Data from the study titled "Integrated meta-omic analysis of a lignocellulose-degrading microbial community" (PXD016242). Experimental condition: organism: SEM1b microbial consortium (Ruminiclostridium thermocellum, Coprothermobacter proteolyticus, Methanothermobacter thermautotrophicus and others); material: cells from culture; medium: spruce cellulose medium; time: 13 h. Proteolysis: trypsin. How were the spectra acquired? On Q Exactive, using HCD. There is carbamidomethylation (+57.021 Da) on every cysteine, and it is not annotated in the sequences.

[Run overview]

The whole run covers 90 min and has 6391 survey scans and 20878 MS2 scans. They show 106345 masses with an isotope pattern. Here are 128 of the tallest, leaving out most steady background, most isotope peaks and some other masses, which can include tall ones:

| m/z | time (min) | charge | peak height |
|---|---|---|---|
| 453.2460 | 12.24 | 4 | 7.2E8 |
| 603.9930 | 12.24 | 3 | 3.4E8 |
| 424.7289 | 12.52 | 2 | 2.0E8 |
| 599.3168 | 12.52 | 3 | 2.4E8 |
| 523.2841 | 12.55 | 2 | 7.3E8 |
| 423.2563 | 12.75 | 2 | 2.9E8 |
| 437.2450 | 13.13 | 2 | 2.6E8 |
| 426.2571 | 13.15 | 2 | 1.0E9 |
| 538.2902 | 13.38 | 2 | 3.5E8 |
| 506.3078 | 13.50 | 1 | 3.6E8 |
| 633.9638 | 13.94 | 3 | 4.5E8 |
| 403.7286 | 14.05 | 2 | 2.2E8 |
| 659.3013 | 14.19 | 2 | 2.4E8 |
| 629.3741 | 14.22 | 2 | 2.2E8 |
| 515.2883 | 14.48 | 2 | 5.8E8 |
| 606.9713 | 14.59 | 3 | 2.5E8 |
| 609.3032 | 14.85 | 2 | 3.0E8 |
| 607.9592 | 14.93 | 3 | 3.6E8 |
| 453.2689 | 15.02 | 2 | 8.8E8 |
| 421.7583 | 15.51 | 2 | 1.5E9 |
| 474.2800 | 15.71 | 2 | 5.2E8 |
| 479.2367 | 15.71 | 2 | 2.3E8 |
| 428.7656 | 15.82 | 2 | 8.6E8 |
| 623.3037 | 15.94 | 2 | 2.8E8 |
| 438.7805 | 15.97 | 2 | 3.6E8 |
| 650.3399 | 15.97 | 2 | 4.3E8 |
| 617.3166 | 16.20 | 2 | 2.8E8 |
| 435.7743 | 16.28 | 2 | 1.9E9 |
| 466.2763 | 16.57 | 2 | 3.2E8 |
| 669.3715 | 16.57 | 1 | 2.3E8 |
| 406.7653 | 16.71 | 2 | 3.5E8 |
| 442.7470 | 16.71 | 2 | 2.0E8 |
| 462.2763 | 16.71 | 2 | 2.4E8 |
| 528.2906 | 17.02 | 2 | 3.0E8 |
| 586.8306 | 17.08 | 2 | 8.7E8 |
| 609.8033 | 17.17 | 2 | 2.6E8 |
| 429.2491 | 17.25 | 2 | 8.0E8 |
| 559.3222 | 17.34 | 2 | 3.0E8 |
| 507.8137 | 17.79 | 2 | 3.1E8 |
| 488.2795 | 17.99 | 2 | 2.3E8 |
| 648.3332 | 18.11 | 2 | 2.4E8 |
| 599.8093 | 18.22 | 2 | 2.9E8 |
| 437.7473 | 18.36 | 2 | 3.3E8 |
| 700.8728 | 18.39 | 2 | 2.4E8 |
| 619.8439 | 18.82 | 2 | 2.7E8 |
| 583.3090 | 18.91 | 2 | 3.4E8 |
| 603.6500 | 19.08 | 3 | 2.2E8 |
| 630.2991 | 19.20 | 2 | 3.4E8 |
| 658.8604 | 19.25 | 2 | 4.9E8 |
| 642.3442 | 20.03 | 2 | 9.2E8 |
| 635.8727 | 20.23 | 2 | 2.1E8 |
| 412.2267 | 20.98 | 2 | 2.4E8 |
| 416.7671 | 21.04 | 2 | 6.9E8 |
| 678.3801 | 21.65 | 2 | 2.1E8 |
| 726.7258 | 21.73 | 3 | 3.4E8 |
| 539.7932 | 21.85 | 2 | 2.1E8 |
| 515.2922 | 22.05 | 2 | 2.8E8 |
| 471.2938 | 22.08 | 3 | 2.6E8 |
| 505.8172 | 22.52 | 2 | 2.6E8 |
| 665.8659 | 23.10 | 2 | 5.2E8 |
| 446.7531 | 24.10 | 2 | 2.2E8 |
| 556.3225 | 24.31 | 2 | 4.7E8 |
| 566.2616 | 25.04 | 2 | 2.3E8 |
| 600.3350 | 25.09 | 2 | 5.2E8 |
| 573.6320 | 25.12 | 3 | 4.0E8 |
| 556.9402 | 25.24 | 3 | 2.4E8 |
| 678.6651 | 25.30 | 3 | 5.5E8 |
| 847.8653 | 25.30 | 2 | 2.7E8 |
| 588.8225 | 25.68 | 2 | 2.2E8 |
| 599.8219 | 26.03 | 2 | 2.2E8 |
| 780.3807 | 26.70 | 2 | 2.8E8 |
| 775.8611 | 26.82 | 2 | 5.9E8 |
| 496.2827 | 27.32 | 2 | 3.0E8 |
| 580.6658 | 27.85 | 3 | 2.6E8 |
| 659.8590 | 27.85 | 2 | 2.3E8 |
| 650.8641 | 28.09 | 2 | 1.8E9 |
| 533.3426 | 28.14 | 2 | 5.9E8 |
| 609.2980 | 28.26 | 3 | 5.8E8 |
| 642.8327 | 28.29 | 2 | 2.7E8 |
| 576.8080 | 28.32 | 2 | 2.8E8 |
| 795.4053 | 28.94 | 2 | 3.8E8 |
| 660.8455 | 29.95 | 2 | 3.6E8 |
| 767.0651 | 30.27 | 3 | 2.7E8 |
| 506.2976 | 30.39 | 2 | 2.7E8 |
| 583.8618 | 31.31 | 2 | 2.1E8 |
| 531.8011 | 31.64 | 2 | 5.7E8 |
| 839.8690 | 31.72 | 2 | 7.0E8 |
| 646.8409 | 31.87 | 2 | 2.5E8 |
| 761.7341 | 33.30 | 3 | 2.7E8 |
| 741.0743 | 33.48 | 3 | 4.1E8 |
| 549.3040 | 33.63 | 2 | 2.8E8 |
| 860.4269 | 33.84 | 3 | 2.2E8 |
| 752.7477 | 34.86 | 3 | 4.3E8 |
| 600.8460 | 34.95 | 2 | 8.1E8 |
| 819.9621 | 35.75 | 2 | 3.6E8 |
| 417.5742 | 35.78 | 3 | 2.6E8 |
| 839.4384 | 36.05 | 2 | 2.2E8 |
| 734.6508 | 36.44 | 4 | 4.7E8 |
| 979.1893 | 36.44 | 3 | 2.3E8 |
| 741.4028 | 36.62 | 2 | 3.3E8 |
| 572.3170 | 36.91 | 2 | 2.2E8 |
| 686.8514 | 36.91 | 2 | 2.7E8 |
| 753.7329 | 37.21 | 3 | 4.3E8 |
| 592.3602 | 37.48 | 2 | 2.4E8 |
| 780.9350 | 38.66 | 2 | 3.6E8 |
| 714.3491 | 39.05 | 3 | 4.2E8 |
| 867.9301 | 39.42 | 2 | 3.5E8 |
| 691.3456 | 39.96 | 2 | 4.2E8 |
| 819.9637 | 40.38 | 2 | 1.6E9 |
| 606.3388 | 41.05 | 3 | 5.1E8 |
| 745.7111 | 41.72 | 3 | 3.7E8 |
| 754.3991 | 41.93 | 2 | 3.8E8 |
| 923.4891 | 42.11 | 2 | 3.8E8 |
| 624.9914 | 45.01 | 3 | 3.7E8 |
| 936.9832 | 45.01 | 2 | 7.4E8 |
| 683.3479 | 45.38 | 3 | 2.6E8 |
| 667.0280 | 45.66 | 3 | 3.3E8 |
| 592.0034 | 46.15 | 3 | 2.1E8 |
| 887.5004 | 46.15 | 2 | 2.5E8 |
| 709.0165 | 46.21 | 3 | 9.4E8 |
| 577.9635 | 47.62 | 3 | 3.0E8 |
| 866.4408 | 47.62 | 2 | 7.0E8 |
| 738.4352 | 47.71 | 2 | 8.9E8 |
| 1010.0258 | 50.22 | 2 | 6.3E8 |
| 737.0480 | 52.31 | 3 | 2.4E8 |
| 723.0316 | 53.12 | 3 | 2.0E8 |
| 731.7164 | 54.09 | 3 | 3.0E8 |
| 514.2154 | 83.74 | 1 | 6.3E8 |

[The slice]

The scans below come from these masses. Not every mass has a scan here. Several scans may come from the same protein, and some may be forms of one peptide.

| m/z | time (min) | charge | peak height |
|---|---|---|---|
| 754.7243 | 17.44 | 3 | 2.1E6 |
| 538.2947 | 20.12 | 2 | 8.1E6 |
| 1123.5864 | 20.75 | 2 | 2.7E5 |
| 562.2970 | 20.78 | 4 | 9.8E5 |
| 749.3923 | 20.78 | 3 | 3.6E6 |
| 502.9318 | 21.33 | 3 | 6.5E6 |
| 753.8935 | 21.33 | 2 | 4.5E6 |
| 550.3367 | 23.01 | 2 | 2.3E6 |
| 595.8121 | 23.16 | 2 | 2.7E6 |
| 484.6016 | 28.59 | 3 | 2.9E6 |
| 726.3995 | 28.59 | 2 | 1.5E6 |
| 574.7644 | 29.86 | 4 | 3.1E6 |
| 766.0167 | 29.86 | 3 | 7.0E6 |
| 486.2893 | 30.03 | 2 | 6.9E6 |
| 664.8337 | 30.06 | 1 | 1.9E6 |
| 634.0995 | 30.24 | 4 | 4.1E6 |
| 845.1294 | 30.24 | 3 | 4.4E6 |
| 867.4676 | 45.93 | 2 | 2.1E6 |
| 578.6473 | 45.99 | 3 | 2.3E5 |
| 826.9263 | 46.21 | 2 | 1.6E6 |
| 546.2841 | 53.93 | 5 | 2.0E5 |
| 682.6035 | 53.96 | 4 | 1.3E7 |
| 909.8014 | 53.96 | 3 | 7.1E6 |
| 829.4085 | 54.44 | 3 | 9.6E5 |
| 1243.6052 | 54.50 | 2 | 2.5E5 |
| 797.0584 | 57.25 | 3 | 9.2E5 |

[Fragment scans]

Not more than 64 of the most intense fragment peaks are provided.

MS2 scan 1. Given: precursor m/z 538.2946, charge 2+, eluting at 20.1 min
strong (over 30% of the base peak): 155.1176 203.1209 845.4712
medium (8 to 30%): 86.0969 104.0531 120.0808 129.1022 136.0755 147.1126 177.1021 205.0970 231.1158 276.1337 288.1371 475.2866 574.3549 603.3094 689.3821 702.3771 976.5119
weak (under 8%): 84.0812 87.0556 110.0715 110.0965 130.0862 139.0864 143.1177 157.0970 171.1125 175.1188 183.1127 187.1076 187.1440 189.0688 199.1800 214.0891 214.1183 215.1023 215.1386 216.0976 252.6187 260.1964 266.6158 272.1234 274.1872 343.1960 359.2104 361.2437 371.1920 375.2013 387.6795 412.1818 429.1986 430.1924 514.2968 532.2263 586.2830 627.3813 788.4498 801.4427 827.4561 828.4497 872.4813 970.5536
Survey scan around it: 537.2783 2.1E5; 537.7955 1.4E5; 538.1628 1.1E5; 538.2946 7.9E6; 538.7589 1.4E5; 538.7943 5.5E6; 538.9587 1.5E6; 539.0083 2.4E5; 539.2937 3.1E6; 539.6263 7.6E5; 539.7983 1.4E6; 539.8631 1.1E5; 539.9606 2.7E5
Peak assignments: y1 at 147.1126 | y2 at 260.1964 | y3 at 361.2437 | y4 at 475.2866 | y5 at 574.3549 | y6 at 689.3821 | y7 at 788.4498 | y8 at 845.4712 | y9 at 976.5119 | b2 at 231.1158 | b3 at 288.1371 | y1-H2O at 129.1022 | y1-NH3 at 130.0862 | y8-H2O at 827.4561 | y8-NH3 at 828.4497 | a2 at 203.1209 | int GV at 157.0970 | int VD-CO at 187.1076 | int TL-CO at 187.1440 | int MG at 189.0688 | int VN at 214.1183 | int VD at 215.1023 | int TL at 215.1386 | int NT at 216.0976 | int GVD at 272.1234 | int GVDV at 371.1920 | int DVNT at 430.1924 | imm K-NH3 at 84.0812 | imm L/I at 86.0969 | imm N at 87.0556 | imm M at 104.0531
Interpretation: VMGVDVNTLK
Conf.: firm
Other contenders: none found

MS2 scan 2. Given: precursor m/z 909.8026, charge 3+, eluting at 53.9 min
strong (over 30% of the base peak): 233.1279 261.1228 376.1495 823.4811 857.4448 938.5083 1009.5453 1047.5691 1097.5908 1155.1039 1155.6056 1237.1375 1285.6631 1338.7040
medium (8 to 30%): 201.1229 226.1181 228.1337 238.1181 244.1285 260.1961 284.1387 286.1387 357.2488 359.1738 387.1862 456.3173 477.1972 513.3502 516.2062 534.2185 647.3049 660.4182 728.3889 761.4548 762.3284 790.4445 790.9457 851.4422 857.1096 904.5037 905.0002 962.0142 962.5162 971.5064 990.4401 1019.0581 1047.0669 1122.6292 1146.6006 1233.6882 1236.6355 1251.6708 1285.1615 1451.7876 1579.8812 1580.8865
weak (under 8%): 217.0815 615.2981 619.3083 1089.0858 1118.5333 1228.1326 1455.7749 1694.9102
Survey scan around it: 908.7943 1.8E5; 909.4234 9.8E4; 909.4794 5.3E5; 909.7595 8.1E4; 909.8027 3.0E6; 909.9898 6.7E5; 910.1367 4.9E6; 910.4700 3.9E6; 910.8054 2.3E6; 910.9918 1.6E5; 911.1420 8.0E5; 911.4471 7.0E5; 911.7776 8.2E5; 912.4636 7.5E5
Peak assignments: y2 at 260.1961 | y3 at 357.2488 | y4 at 513.3502 | y5 at 660.4182 | y6 at 823.4811 | y7 at 938.5083 | y8 at 1009.5453 | y9 at 1122.6292 | y10 at 1251.6708 | y11 at 1338.7040 | y12 at 1451.7876 | y13 at 1579.8812 | y13++ at 790.4445 | y14 at 1694.9102 | y15++ at 904.5037 | y16++ at 962.0142 | y18++ at 1047.0669 | y19++ at 1097.5908 | y20++ at 1155.1039 | y21++ at 1236.6355 | y22++ at 1285.1615 | y22+++ at 857.1096 | b5 at 534.2185 | y19-NH3++ at 1089.0858 | y20-NH3++ at 1146.6006 | y21-NH3++ at 1228.1326 | b3-H2O at 238.1181 | b5-H2O at 516.2062 | a3 at 228.1337 | int LS at 201.1229 | int DT at 217.0815 | int PY-CO at 233.1279 | int DK at 244.1285 | int PY at 261.1228 | int GLD at 286.1387 | int PYD at 376.1495 | int DTGL at 387.1862 | int TPYD at 477.1972 | int PYDTGL at 647.3049 | y13++ iso1 at 790.9457 | y22+++ iso1 at 857.4448 | y15++ iso1 at 905.0002 | y16++ iso1 at 962.5162 | y18++ iso1 at 1047.5691 | y20++ iso1 at 1155.6056 | y21++ iso1 at 1237.1375 | y22++ iso1 at 1285.6631 | y13 iso1 at 1580.8865
Interpretation: GTPYDTGLDLDKLSEIADYFRPLK
Conf.: firm
Other contenders: none found

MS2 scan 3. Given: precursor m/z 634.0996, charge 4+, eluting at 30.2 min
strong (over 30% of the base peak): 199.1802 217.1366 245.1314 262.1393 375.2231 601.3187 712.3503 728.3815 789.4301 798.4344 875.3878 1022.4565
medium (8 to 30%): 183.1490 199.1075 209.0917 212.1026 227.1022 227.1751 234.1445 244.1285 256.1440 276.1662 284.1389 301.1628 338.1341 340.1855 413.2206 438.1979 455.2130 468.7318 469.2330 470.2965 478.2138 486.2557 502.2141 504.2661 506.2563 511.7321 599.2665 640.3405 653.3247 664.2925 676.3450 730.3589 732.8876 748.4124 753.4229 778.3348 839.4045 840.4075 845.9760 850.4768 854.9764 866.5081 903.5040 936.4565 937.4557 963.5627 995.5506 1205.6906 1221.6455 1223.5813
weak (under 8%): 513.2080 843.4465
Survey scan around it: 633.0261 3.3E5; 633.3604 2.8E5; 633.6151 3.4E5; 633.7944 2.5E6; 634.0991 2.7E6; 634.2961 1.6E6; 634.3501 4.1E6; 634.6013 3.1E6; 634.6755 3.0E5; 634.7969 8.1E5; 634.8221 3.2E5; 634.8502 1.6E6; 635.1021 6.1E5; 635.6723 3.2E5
Peak assignments: y2 at 262.1393 | y3 at 375.2231 | y4 at 504.2661 | y5 at 601.3187 | y5++ at 301.1628 | y6 at 730.3589 | y7 at 843.4465 | y14++ at 798.4344 | y15++ at 854.9764 | y16++ at 903.5040 | b2 at 227.1751 | b4 at 470.2965 | b6 at 728.3815 | b7++ at 413.2206 | b14++ at 789.4301 | b15++ at 845.9760 | y2-H2O at 244.1285 | y4-H2O at 486.2557 | y6-H2O at 712.3503 | y11-H2O at 1221.6455 | a2 at 199.1802 | int EP-CO at 199.1075 | int EP-H2O at 209.0917 | int EP at 227.1022 | int EPI at 340.1855 | int PELD at 455.2130 | int KDEE at 502.2141
Interpretation: ILKDEEPITVRPADLIEPELDK
Conf.: firm
Other contenders: none found

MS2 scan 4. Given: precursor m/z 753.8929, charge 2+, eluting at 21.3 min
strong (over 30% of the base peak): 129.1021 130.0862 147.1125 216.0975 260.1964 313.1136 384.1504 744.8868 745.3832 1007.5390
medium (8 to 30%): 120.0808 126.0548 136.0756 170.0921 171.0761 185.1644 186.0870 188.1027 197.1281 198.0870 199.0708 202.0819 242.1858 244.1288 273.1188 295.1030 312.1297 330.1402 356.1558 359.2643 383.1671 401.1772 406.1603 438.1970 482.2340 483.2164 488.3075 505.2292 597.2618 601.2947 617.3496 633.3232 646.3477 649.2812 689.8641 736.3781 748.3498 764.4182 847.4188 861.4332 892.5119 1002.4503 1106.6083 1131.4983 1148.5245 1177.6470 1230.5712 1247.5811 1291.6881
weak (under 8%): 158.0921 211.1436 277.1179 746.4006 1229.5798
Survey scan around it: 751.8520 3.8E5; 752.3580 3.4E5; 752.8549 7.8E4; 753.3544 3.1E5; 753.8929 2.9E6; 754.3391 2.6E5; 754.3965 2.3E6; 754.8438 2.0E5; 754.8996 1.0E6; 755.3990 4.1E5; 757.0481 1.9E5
Peak assignments: y1 at 147.1125 | y2 at 260.1964 | y3 at 359.2643 | y4 at 488.3075 | y5 at 617.3496 | y6 at 764.4182 | y7 at 892.5119 | y8 at 1007.5390 | y9 at 1106.6083 | y10 at 1177.6470 | y11 at 1291.6881 | y11++ at 646.3477 | y12++ at 689.8641 | b2 at 216.0975 | b3 at 330.1402 | b4 at 401.1772 | b10 at 1148.5245 | b11 at 1247.5811 | y1-H2O at 129.1021 | y1-NH3 at 130.0862 | y2-H2O at 242.1858 | y6-H2O at 746.4006 | b2-H2O at 198.0870 | b2-NH3 at 199.0708 | b3-H2O at 312.1297 | b3-NH3 at 313.1136 | b4-H2O at 383.1671 | b4-NH3 at 384.1504 | b5-H2O at 482.2340 | b5-NH3 at 483.2164 | b6-H2O at 597.2618 | b9-NH3 at 1002.4503 | b10-NH3 at 1131.4983 | b11-H2O at 1229.5798 | b11-NH3 at 1230.5712 | a2 at 188.1027 | precursor-H2O++ at 744.8868 | precursor-NH3++ at 745.3832 | int NA-CO at 158.0921 | int NA at 186.0870 | int SN at 202.0819 | int DK at 244.1288 | int SNA at 273.1188 | int FE at 277.1179 | int FEE at 406.1603 | int FEEV at 505.2292 | imm F at 120.0808
Interpretation: QSNAVDKFEEVLK
Conf.: firm
Other contenders: none found

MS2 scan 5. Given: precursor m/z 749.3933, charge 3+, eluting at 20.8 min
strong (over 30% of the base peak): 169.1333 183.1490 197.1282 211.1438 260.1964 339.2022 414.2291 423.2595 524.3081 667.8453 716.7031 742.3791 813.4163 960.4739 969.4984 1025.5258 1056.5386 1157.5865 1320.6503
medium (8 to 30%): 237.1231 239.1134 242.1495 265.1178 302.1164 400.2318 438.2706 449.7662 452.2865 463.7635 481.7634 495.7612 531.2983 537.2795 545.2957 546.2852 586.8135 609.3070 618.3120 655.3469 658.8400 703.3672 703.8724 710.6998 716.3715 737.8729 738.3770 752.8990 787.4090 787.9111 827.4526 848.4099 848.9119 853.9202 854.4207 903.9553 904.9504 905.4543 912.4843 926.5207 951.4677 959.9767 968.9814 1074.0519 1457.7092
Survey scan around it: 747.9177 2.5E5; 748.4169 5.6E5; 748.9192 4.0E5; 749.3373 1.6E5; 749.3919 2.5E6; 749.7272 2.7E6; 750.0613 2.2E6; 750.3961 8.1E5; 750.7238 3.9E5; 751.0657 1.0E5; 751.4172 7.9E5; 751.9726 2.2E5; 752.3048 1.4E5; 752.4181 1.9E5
Peak assignments: y2 at 260.1964 | y3 at 423.2595 | y4 at 524.3081 | y5 at 655.3469 | y6 at 742.3791 | y7 at 813.4163 | y8 at 912.4843 | y9 at 969.4984 | y10 at 1056.5386 | y11 at 1157.5865 | y12 at 1320.6503 | y13 at 1457.7092 | y15++ at 848.4099 | y16++ at 904.9504 | y17++ at 968.9814 | y18++ at 1025.5258 | y19++ at 1074.0519 | y19+++ at 716.3715 | b2 at 197.1282 | b4 at 438.2706 | b8 at 926.5207 | b8++ at 463.7635 | b9++ at 545.2957 | b12++ at 667.8453 | b14++ at 752.8990 | y17-H2O++ at 959.9767 | y17-NH3++ at 960.4739 | b10-H2O++ at 586.8135 | b12-H2O++ at 658.8400 | b15-H2O++ at 787.4090 | a2 at 169.1333 | int PI-CO at 183.1490 | int PI at 211.1438 | int YT-CO at 237.1231 | int HT at 239.1134 | int IQ at 242.1495 | int YT at 265.1178 | int PIQ at 339.2022 | int PIQL at 452.2865 | y19+++ iso1 at 716.7031 | b15-H2O++ iso1 at 787.9111 | y15++ iso1 at 848.9119 | y16++ iso1 at 905.4543
Interpretation: VPIQLHTHYTSGVASMTYLK
Conf.: firm
Other contenders: none found

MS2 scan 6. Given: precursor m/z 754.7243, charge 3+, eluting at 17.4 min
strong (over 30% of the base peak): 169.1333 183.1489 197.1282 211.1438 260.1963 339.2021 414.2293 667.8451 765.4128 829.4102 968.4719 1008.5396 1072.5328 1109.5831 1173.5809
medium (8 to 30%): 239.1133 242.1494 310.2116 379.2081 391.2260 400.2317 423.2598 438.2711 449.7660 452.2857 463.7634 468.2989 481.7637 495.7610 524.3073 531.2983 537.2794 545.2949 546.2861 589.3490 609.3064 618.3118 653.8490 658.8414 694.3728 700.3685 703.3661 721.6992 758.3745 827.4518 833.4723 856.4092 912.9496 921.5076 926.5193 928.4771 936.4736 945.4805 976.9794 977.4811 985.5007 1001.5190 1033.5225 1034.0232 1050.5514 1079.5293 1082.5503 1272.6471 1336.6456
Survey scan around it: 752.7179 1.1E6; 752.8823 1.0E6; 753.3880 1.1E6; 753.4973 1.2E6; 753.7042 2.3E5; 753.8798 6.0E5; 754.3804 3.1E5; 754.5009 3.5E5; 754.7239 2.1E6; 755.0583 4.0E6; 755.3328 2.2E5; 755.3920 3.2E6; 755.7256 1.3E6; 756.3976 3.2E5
Against scan 5, the neutral mass is about 15.99 Da heavier. Shared peaks include scan 5's b4, b8, b8++, b9++, b12++, y2, y3 and y4. Moved by the same mass: scan 5's y6 to 758.3745, y7 to 829.4102, y8 to 928.4771, y9 to 985.5007, y10 to 1072.5328.
Peak assignments: y2 at 260.1963 | y3 at 423.2598 | y4 at 524.3073 | y6 at 758.3745 | y7 at 829.4102 | y8 at 928.4771 | y9 at 985.5007 | y10 at 1072.5328 | y11 at 1173.5809 | y12 at 1336.6456 | y15++ at 856.4092 | y16++ at 912.9496 | y17++ at 976.9794 | y18++ at 1033.5225 | y19+++ at 721.6992 | b2 at 197.1282 | b3 at 310.2116 | b4 at 438.2711 | b8 at 926.5193 | b8++ at 463.7634 | b9++ at 545.2949 | b12++ at 667.8451 | y6-CH4SO at 694.3728 | y7-CH4SO at 765.4128 | y9-CH4SO at 921.5076 | y9-NH3 at 968.4719 | y10-CH4SO at 1008.5396 | y11-CH4SO at 1109.5831 | y12-CH4SO at 1272.6471 | y18-CH4SO++ at 1001.5190 | b12-H2O++ at 658.8414 | a2 at 169.1333 | int PI-CO at 183.1489 | int PI at 211.1438 | int HT at 239.1133 | int IQ at 242.1494 | int PIQ at 339.2021 | int QLH at 379.2081 | int PIQL at 452.2857 | int PIQLH at 589.3490 | y17++ iso1 at 977.4811 | y18++ iso1 at 1034.0232
Interpretation: VPIQLHTHYTSGVASM(+15.99)TYLK
Conf.: firm
Other contenders: none found

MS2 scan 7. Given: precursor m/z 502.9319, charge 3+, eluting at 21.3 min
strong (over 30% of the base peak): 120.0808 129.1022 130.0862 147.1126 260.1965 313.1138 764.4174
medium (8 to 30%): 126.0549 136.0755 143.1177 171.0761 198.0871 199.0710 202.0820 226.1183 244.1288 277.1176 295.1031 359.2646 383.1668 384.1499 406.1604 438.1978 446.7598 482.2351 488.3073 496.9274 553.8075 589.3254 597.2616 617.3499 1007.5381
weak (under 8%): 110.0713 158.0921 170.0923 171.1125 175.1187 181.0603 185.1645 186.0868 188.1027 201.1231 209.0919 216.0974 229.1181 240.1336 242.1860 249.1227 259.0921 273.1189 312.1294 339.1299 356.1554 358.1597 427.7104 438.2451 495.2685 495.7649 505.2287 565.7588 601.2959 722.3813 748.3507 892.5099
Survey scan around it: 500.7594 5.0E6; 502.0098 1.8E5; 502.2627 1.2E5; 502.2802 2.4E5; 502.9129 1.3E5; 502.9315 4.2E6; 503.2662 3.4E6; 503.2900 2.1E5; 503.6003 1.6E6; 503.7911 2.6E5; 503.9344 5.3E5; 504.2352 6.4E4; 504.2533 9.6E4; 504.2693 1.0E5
The same neutral mass as scan 4, at another charge and at about the same time. The peaks in common include that scan's y1, y2, y3, y4, y5, y6, y7 and y8.
Peak assignments: y1 at 147.1126 | y2 at 260.1965 | y3 at 359.2646 | y4 at 488.3073 | y5 at 617.3499 | y6 at 764.4174 | y7 at 892.5099 | y7++ at 446.7598 | y8 at 1007.5381 | y9++ at 553.8075 | y10++ at 589.3254 | b2 at 216.0974 | y1-H2O at 129.1022 | y1-NH3 at 130.0862 | y2-H2O at 242.1860 | y7-NH3++ at 438.2451 | y8-H2O++ at 495.2685 | y8-NH3++ at 495.7649 | b2-H2O at 198.0871 | b2-NH3 at 199.0710 | b3-H2O at 312.1294 | b3-NH3 at 313.1138 | b4-H2O at 383.1668 | b4-NH3 at 384.1499 | b5-H2O at 482.2351 | b6-H2O at 597.2616 | b10-H2O++ at 565.7588 | a2 at 188.1027 | precursor-H2O+++ at 496.9274 | int AV-CO at 143.1177 | int NA-CO at 158.0921 | int AV at 171.1125 | int NA at 186.0868 | int EV-CO at 201.1231 | int SN at 202.0820 | int EV at 229.1181 | int DK at 244.1288 | int FE-CO at 249.1227 | int EE at 259.0921 | int SNA at 273.1189 | int FE at 277.1176 | int EEV at 358.1597 | int FEE at 406.1604 | int FEEV at 505.2287 | imm F at 120.0808
Interpretation: QSNAVDKFEEVLK
Conf.: firm
Other contenders: none found

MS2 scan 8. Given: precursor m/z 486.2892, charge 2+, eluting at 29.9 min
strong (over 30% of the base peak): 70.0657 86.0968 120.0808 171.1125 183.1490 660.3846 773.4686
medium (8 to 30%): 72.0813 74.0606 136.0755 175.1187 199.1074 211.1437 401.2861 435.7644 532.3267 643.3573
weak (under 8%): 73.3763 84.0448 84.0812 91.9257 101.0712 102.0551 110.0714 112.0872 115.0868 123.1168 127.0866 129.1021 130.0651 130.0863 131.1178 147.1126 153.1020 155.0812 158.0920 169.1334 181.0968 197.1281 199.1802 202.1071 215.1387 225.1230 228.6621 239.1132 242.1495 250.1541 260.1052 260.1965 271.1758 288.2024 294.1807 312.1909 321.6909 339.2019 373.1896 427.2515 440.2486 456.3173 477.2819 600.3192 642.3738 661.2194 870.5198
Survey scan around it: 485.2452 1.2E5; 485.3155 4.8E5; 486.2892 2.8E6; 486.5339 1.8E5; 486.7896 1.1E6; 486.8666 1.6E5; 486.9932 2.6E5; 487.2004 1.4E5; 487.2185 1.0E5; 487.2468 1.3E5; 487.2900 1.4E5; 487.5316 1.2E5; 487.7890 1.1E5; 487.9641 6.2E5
Peak assignments: y1 at 175.1187 | y2 at 288.2024 | y3 at 401.2861 | y4 at 532.3267 | y5 at 660.3846 | y6 at 773.4686 | y7 at 870.5198 | y7++ at 435.7644 | b2 at 199.1074 | b3 at 312.1909 | b4 at 440.2486 | y1-NH3 at 158.0920 | y2-NH3 at 271.1758 | y5-NH3 at 643.3573 | y7-NH3++ at 427.2515 | b2-H2O at 181.0968 | b3-H2O at 294.1807 | a1 at 74.0606 | a2 at 171.1125 | precursor-H2O++ at 477.2819 | int PL-CO at 183.1490 | int PL at 211.1437 | int LQ at 242.1495 | int QM at 260.1052 | int PLQ at 339.2019 | int LQM at 373.1896 | imm P at 70.0657 | imm Q-NH3 at 84.0448 | imm L/I at 86.0968 | imm Q at 101.0712 | imm R-NH3 at 112.0872
Interpretation: TPLQMLLR
Conf.: firm
Other contenders: none found

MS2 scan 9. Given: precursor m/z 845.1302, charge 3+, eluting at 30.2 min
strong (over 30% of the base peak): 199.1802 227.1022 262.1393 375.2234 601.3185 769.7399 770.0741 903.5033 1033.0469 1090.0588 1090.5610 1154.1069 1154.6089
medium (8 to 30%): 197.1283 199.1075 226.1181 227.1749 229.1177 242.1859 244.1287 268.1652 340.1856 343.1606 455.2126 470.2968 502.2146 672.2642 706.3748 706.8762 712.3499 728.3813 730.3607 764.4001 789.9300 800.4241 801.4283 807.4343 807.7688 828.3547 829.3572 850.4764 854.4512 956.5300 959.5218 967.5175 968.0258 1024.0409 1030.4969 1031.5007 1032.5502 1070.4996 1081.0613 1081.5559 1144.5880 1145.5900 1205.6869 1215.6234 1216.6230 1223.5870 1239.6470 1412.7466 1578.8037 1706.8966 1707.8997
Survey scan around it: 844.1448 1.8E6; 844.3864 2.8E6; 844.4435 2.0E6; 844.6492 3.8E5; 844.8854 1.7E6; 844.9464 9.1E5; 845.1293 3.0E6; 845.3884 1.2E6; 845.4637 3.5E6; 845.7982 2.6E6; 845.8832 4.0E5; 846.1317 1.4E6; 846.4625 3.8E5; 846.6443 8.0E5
Same neutral mass as scan 3, in a different charge state and at about the same time. Shared peaks include scan 3's b2, b4, b6, y2, y3, y5, y6 and y16++.
Peak assignments: y2 at 262.1393 | y3 at 375.2234 | y5 at 601.3185 | y6 at 730.3607 | y8 at 956.5300 | y11 at 1239.6470 | y16++ at 903.5033 | y17++ at 968.0258 | y18++ at 1032.5502 | y19++ at 1090.0588 | y20++ at 1154.1069 | y20+++ at 769.7399 | y21+++ at 807.4343 | b2 at 227.1749 | b4 at 470.2968 | b6 at 728.3813 | y2-H2O at 244.1287 | y6-H2O at 712.3499 | y18-NH3++ at 1024.0409 | y19-H2O++ at 1081.0613 | y20-NH3++ at 1145.5900 | a2 at 199.1802 | int EP-CO at 199.1075 | int EP at 227.1022 | int DL at 229.1177 | int LK at 242.1859 | int EPI at 340.1856 | int PELD at 455.2126 | int KDEE at 502.2146 | y20+++ iso1 at 770.0741 | y21+++ iso1 at 807.7688 | y18++ iso1 at 1033.0469 | y19-H2O++ iso1 at 1081.5559 | y19++ iso1 at 1090.5610 | y20++ iso1 at 1154.6089
Interpretation: ILKDEEPITVRPADLIEPELDK
Conf.: firm
Other contenders: none found

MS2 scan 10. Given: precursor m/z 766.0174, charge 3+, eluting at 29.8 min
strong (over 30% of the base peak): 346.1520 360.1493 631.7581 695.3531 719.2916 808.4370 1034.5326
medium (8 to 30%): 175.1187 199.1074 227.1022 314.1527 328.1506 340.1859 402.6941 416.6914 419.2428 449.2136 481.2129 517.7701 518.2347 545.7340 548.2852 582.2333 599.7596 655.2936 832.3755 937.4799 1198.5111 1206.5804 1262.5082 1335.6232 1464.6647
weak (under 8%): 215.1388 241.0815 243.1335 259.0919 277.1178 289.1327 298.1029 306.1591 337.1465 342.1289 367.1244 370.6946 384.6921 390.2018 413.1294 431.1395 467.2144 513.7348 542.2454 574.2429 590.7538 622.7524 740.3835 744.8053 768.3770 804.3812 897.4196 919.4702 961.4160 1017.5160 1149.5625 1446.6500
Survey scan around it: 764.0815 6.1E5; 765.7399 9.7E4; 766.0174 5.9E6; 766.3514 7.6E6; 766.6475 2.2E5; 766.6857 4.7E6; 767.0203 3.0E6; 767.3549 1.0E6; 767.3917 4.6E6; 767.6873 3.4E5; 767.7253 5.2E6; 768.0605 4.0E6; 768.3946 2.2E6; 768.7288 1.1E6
Peak assignments: y1 at 175.1187 | y2 at 306.1591 | y3 at 419.2428 | y4 at 548.2852 | y5 at 695.3531 | y6 at 808.4370 | y7 at 937.4799 | y8 at 1034.5326 | y8++ at 517.7701 | y9 at 1149.5625 | y10 at 1206.5804 | y11 at 1335.6232 | y12 at 1464.6647 | b4 at 582.2333 | b5 at 719.2916 | b5++ at 360.1493 | b6 at 832.3755 | b6++ at 416.6914 | b7 at 961.4160 | b7++ at 481.2129 | b8++ at 545.7340 | b9++ at 574.2429 | b10 at 1262.5082 | b10++ at 631.7581 | b12++ at 744.8053 | y2-NH3 at 289.1327 | y7-H2O at 919.4702 | y12-H2O at 1446.6500 | b4-CH4SO at 518.2347 | b5-CH4SO at 655.2936 | b6-CH4SO at 768.3770 | b7-CH4SO at 897.4196 | b10-CH4SO at 1198.5111 | b10-H2O++ at 622.7524 | a6 at 804.3812 | int PE-CO at 199.1074 | int IE-CO at 215.1388 | int PE at 227.1022 | int EE-H2O at 241.0815 | int IE at 243.1335 | int EE at 259.0919 | int FE at 277.1178 | int PEI at 340.1859 | int DPE at 342.1289 | int EIF at 390.2018 | int EEGD at 431.1395
Interpretation: M(+15.99)RYDHIEEGDPEIFELMR
Conf.: firm
Other contenders: none found

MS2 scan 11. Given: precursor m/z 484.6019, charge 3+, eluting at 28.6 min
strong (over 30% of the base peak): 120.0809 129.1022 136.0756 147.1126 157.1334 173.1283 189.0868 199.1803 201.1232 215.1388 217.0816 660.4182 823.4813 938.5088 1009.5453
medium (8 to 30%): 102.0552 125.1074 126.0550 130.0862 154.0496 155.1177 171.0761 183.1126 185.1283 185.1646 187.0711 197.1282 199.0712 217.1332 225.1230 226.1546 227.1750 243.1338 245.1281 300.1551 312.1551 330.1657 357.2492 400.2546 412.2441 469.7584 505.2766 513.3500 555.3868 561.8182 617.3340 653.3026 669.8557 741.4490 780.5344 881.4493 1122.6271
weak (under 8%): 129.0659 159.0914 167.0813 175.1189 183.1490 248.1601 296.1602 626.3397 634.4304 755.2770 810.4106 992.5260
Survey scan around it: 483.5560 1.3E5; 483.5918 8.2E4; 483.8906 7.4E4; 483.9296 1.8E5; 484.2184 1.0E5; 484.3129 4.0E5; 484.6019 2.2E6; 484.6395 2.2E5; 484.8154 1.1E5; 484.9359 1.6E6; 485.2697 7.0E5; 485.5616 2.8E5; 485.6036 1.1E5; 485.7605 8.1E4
Compared with scan 2, this peptide measures about 1275.60 Da lighter. Shared peaks include scan 2's y3, y4, y5, y6, y7, y8 and y9.
Peak assignments: y1 at 147.1126 | y3 at 357.2492 | y4 at 513.3500 | y5 at 660.4182 | y6 at 823.4813 | y6++ at 412.2441 | y7 at 938.5088 | y7++ at 469.7584 | y8 at 1009.5453 | y8++ at 505.2766 | y9 at 1122.6271 | y9++ at 561.8182 | y10++ at 626.3397 | y11++ at 669.8557 | b2 at 201.1232 | b3 at 330.1657 | y1-H2O at 129.1022 | y1-NH3 at 130.0862 | y8-NH3 at 992.5260 | y10-H2O++ at 617.3340 | b2-H2O at 183.1126 | b3-H2O at 312.1551 | a2 at 173.1283 | int IA-CO at 157.1334 | int IA at 185.1283 | int AD at 187.0711 | int SE-CO at 189.0868 | int SE-H2O at 199.0712 | int EI-CO at 215.1388 | int SE at 217.0816 | int EI-H2O at 225.1230 | int EI at 243.1338 | int IAD at 300.1551 | imm E at 102.0552 | imm F at 120.0809 | imm Y at 136.0756
Interpretation: LSEIADYFRPLK
Conf.: firm
Other contenders: none found

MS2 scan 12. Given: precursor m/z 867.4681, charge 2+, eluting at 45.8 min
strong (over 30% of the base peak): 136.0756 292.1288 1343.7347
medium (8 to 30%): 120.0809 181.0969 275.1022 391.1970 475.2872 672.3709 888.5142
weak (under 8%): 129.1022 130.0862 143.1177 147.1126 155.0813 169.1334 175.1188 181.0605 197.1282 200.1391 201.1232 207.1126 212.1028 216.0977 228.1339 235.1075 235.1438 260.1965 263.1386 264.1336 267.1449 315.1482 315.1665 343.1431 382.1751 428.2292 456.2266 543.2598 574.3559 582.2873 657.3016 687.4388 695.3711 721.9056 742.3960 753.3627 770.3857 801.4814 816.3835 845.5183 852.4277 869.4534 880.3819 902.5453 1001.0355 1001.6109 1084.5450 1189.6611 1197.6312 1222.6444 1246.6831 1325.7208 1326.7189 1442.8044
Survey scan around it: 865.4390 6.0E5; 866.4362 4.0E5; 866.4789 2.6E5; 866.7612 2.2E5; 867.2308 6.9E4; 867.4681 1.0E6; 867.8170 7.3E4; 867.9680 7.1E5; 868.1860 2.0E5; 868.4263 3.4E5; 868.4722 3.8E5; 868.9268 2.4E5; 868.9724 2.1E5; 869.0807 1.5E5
Peak assignments: y1 at 147.1126 | y2 at 260.1965 | y4 at 475.2872 | y5 at 574.3559 | y6 at 687.4388 | y7 at 801.4814 | y8 at 888.5142 | y11 at 1189.6611 | y12 at 1246.6831 | y13 at 1343.7347 | y13++ at 672.3709 | y14 at 1442.8044 | y14++ at 721.9056 | b2 at 292.1288 | b3 at 391.1970 | y1-H2O at 129.1022 | y1-NH3 at 130.0862 | y13-H2O at 1325.7208 | y13-NH3 at 1326.7189 | b2-NH3 at 275.1022 | a2 at 264.1336 | int PG at 155.0813 | int VP-CO at 169.1334 | int VP at 197.1282 | int QV-CO at 200.1391 | int LS at 201.1232 | int PGG at 212.1028 | int SQ at 216.0977 | int QV at 228.1339 | int LSN at 315.1665 | int PGGM at 343.1431 | int PGGML at 456.2266 | int PGGMLS at 543.2598 | imm Y at 136.0756
Interpretation: YQVPGGMLSNLVSQLK
Conf.: firm
Other contenders: none found

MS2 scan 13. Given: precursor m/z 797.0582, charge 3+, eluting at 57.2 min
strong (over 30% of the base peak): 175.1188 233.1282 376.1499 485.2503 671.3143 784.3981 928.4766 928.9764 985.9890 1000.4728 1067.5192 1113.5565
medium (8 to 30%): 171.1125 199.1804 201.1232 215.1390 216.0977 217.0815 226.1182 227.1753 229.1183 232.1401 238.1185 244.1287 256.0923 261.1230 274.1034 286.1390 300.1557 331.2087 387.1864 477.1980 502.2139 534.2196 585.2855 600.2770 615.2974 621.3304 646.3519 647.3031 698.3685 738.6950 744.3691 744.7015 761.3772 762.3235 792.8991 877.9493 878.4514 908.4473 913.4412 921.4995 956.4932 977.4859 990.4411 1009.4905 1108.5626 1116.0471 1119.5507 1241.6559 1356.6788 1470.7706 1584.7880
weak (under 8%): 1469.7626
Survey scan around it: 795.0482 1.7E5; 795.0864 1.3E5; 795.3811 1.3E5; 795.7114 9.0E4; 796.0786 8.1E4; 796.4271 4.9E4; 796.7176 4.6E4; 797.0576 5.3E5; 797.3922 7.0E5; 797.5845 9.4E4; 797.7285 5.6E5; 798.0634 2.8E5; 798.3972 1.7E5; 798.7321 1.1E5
Against scan 2, this peptide measures about 338.23 Da lighter. Shared peaks include scan 2's b5. Moved by the same mass: that scan's y4 to 175.1188 (y1 here), y6 to 485.2503 (y3 here), y7 to 600.2770 (y4 here), y8 to 671.3143 (y5 here), y9 to 784.3981 (y6 here).
Peak assignments: y1 at 175.1188 | y3 at 485.2503 | y4 at 600.2770 | y5 at 671.3143 | y6 at 784.3981 | y7 at 913.4412 | y8 at 1000.4728 | y9 at 1113.5565 | y10 at 1241.6559 | y10++ at 621.3304 | y11 at 1356.6788 | y12 at 1469.7626 | y13 at 1584.7880 | y13++ at 792.8991 | y15++ at 877.9493 | y16++ at 928.4766 | y17++ at 985.9890 | y18++ at 1067.5192 | y19++ at 1116.0471 | y19+++ at 744.3691 | b5 at 534.2196 | b3-H2O at 238.1185 | int GL at 171.1125 | int LS at 201.1232 | int DT at 217.0815 | int LD at 229.1183 | int PY-CO at 233.1282 | int DK at 244.1287 | int DTG-H2O at 256.0923 | int PY at 261.1230 | int DTG at 274.1034 | int GLD at 286.1390 | int IAD at 300.1557 | int PYD at 376.1499 | int DTGL at 387.1864 | int TPYD at 477.1980 | int PYDTGL at 647.3031 | y19+++ iso1 at 744.7015 | y15++ iso1 at 878.4514 | y16++ iso1 at 928.9764 | y12 iso1 at 1470.7706
Interpretation: GTPYDTGLDLDKLSEIADYFR
Conf.: firm
Other contenders: none found

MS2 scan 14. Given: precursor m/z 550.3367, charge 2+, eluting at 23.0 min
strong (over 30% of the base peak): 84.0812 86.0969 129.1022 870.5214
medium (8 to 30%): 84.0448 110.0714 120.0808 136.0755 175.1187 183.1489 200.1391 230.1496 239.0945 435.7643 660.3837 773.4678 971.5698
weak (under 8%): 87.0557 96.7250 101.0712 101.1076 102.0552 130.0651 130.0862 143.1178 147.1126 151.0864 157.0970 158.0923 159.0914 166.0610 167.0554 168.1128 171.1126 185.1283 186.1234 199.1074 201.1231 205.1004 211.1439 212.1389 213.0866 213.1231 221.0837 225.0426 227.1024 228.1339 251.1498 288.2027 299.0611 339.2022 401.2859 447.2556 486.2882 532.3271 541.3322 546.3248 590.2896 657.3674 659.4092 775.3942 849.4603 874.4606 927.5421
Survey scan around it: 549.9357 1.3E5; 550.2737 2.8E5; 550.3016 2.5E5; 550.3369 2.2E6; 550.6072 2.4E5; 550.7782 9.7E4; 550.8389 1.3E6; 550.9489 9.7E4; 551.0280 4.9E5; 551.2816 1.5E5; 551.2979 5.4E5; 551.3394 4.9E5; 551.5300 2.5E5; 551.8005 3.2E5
Relative to scan 8, this peptide measures about 128.09 Da heavier. The peaks in common include that scan's y1, y2, y3, y4, y5, y6, y7 and y7++.
Peak assignments: y1 at 175.1187 | y2 at 288.2027 | y3 at 401.2859 | y4 at 532.3271 | y5 at 660.3837 | y6 at 773.4678 | y7 at 870.5214 | y7++ at 435.7643 | y8 at 971.5698 | y8++ at 486.2882 | b2 at 230.1496 | y1-NH3 at 158.0923 | b2-H2O at 212.1389 | b2-NH3 at 213.1231 | a1 at 101.1076 | precursor-H2O++ at 541.3322 | int PLQ at 339.2022 | imm Q-NH3 at 84.0448 | imm K-NH3 at 84.0812 | imm L/I at 86.0969 | imm Q at 101.0712
Interpretation: KTPLQMLLR
Conf.: firm
Other contenders: none found

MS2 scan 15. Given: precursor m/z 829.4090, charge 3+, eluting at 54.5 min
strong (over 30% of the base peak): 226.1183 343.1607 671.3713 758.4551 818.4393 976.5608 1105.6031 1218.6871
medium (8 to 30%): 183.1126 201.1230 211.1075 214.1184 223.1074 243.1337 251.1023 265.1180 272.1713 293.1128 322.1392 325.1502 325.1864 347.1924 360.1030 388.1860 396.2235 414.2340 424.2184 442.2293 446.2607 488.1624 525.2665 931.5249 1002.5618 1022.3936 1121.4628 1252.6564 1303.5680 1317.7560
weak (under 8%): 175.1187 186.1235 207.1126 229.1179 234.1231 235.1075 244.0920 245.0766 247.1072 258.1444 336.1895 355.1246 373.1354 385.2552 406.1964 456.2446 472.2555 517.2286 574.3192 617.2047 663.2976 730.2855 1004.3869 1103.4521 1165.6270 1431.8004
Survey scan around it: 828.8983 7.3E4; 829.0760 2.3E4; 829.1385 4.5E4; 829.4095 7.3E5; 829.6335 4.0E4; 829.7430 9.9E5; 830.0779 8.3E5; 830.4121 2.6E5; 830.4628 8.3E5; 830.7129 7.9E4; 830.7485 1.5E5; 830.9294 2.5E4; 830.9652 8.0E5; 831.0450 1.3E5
Peak assignments: y3 at 347.1924 | y4 at 446.2607 | y5 at 574.3192 | y6 at 671.3713 | y6++ at 336.1895 | y7 at 818.4393 | y8 at 931.5249 | y9 at 1002.5618 | y10 at 1165.6270 | y11 at 1252.6564 | b2 at 293.1128 | b3 at 406.1964 | b5 at 663.2976 | b8 at 1022.3936 | b9 at 1121.4628 | y2-H2O at 258.1444 | b3-H2O at 388.1860 | b4-H2O at 517.2286 | b8-H2O at 1004.3869 | b9-H2O at 1103.4521 | b11-H2O at 1303.5680 | a2 at 265.1180 | int SYA at 322.1392 | int PQV at 325.1864 | int EQD-H2O at 355.1246 | int DED at 360.1030 | int EQD at 373.1354 | int PQVA at 396.2235 | int FPQV at 472.2555 | int QDED at 488.1624 | int PQVAE at 525.2665
Interpretation: EYLEQDEDVLSYALFPQVAEK
Conf.: good
Other contenders: none found

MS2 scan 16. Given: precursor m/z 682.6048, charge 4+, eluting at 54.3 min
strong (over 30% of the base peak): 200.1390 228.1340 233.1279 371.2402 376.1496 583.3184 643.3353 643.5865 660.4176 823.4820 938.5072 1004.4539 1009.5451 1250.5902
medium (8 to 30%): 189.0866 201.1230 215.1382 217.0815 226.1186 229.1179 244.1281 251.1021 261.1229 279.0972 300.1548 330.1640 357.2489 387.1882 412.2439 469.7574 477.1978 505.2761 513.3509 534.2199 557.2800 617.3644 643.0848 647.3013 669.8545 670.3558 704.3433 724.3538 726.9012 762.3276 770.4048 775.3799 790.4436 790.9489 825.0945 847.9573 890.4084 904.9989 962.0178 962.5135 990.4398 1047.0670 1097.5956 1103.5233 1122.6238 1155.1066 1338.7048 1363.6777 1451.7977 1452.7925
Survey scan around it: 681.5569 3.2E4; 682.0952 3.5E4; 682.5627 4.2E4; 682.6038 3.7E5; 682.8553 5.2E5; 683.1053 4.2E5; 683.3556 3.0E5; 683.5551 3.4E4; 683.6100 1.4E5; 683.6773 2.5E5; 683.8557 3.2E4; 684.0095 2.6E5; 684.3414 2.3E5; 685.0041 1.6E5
Same neutral mass as scan 2, at another charge and at about the same time. The peaks in common include scan 2's y9, y11, y12, y13++, y16++, y18++, y19++ and y20++.
Peak assignments: y3 at 357.2489 | y4 at 513.3509 | y5 at 660.4176 | y6 at 823.4820 | y6++ at 412.2439 | y7 at 938.5072 | y7++ at 469.7574 | y8 at 1009.5451 | y8++ at 505.2761 | y9 at 1122.6238 | y11 at 1338.7048 | y11++ at 669.8545 | y12 at 1451.7977 | y13++ at 790.4436 | y14++ at 847.9573 | y16++ at 962.0178 | y18++ at 1047.0670 | y19++ at 1097.5956 | y20++ at 1155.1066 | y20+++ at 770.4048 | y22++++ at 643.0848 | b5 at 534.2199 | a3 at 228.1340 | int IAD at 300.1548 | int LSE at 330.1640 | int PYD at 376.1496 | int DTGL at 387.1882 | int TPYD at 477.1978 | int PYDTGL at 647.3013 | y11++ iso1 at 670.3558 | y13++ iso1 at 790.9489 | y16++ iso1 at 962.5135 | y12 iso1 at 1452.7925
Interpretation: GTPYDTGLDLDKLSEIADYFRPLK
Conf.: firm
Other contenders: none found

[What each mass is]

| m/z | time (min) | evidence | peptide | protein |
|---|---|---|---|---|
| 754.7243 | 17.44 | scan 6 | VPIQLHTHYTSGVASM(+15.99)TYLK | Conserved carboxylase region (A3DDA7) |
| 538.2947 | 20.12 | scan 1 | VMGVDVNTLK | Conserved carboxylase region (A3DDA7) |
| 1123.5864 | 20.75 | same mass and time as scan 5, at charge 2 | VPIQLHTHYTSGVASMTYLK | Conserved carboxylase region (A3DDA7) |
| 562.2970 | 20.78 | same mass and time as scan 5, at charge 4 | VPIQLHTHYTSGVASMTYLK | Conserved carboxylase region (A3DDA7) |
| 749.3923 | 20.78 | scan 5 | VPIQLHTHYTSGVASMTYLK | Conserved carboxylase region (A3DDA7) |
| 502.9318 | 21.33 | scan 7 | QSNAVDKFEEVLK | Conserved carboxylase region (A3DDA7) |
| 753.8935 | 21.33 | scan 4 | QSNAVDKFEEVLK | Conserved carboxylase region (A3DDA7) |
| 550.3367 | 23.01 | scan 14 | KTPLQMLLR | Conserved carboxylase region (A3DDA7) |
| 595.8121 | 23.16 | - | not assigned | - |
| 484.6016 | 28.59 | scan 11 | LSEIADYFRPLK | Conserved carboxylase region (A3DDA7) |
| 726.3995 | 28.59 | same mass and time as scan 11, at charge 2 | LSEIADYFRPLK | Conserved carboxylase region (A3DDA7) |
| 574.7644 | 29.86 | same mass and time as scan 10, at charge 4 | M(+15.99)RYDHIEEGDPEIFELMR | glyA |
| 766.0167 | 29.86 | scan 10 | M(+15.99)RYDHIEEGDPEIFELMR | glyA |
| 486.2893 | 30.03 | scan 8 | TPLQMLLR | Conserved carboxylase region (A3DDA7) |
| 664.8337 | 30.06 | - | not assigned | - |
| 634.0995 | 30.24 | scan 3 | ILKDEEPITVRPADLIEPELDK | Conserved carboxylase region (A3DDA7) |
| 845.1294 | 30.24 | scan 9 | ILKDEEPITVRPADLIEPELDK | Conserved carboxylase region (A3DDA7) |
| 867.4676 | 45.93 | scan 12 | YQVPGGMLSNLVSQLK | Conserved carboxylase region (A3DDA7) |
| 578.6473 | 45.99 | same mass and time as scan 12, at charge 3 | YQVPGGMLSNLVSQLK | Conserved carboxylase region (A3DDA7) |
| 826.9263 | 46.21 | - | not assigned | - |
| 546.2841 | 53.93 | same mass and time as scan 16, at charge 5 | GTPYDTGLDLDKLSEIADYFRPLK | Conserved carboxylase region (A3DDA7) |
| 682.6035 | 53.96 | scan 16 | GTPYDTGLDLDKLSEIADYFRPLK | Conserved carboxylase region (A3DDA7) |
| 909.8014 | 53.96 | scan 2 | GTPYDTGLDLDKLSEIADYFRPLK | Conserved carboxylase region (A3DDA7) |
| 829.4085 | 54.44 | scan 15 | EYLEQDEDVLSYALFPQVAEK | Conserved carboxylase region (A3DDA7) |
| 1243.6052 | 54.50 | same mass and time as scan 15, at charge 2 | EYLEQDEDVLSYALFPQVAEK | Conserved carboxylase region (A3DDA7) |
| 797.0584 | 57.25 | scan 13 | GTPYDTGLDLDKLSEIADYFR | Conserved carboxylase region (A3DDA7) |

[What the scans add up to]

- Scans 1, 2, 3, 4, 5, 6, 7, 8, 9, 11, 12, 13, 14, 15 and 16: 11 peptides of Conserved carboxylase region (Cthe_0701, A3DDA7, Acetivibrio thermocellus). These scans cover residues 75-83, 198-217, 251-274, 287-325, 391-412 and 419-439 of its 465 residues.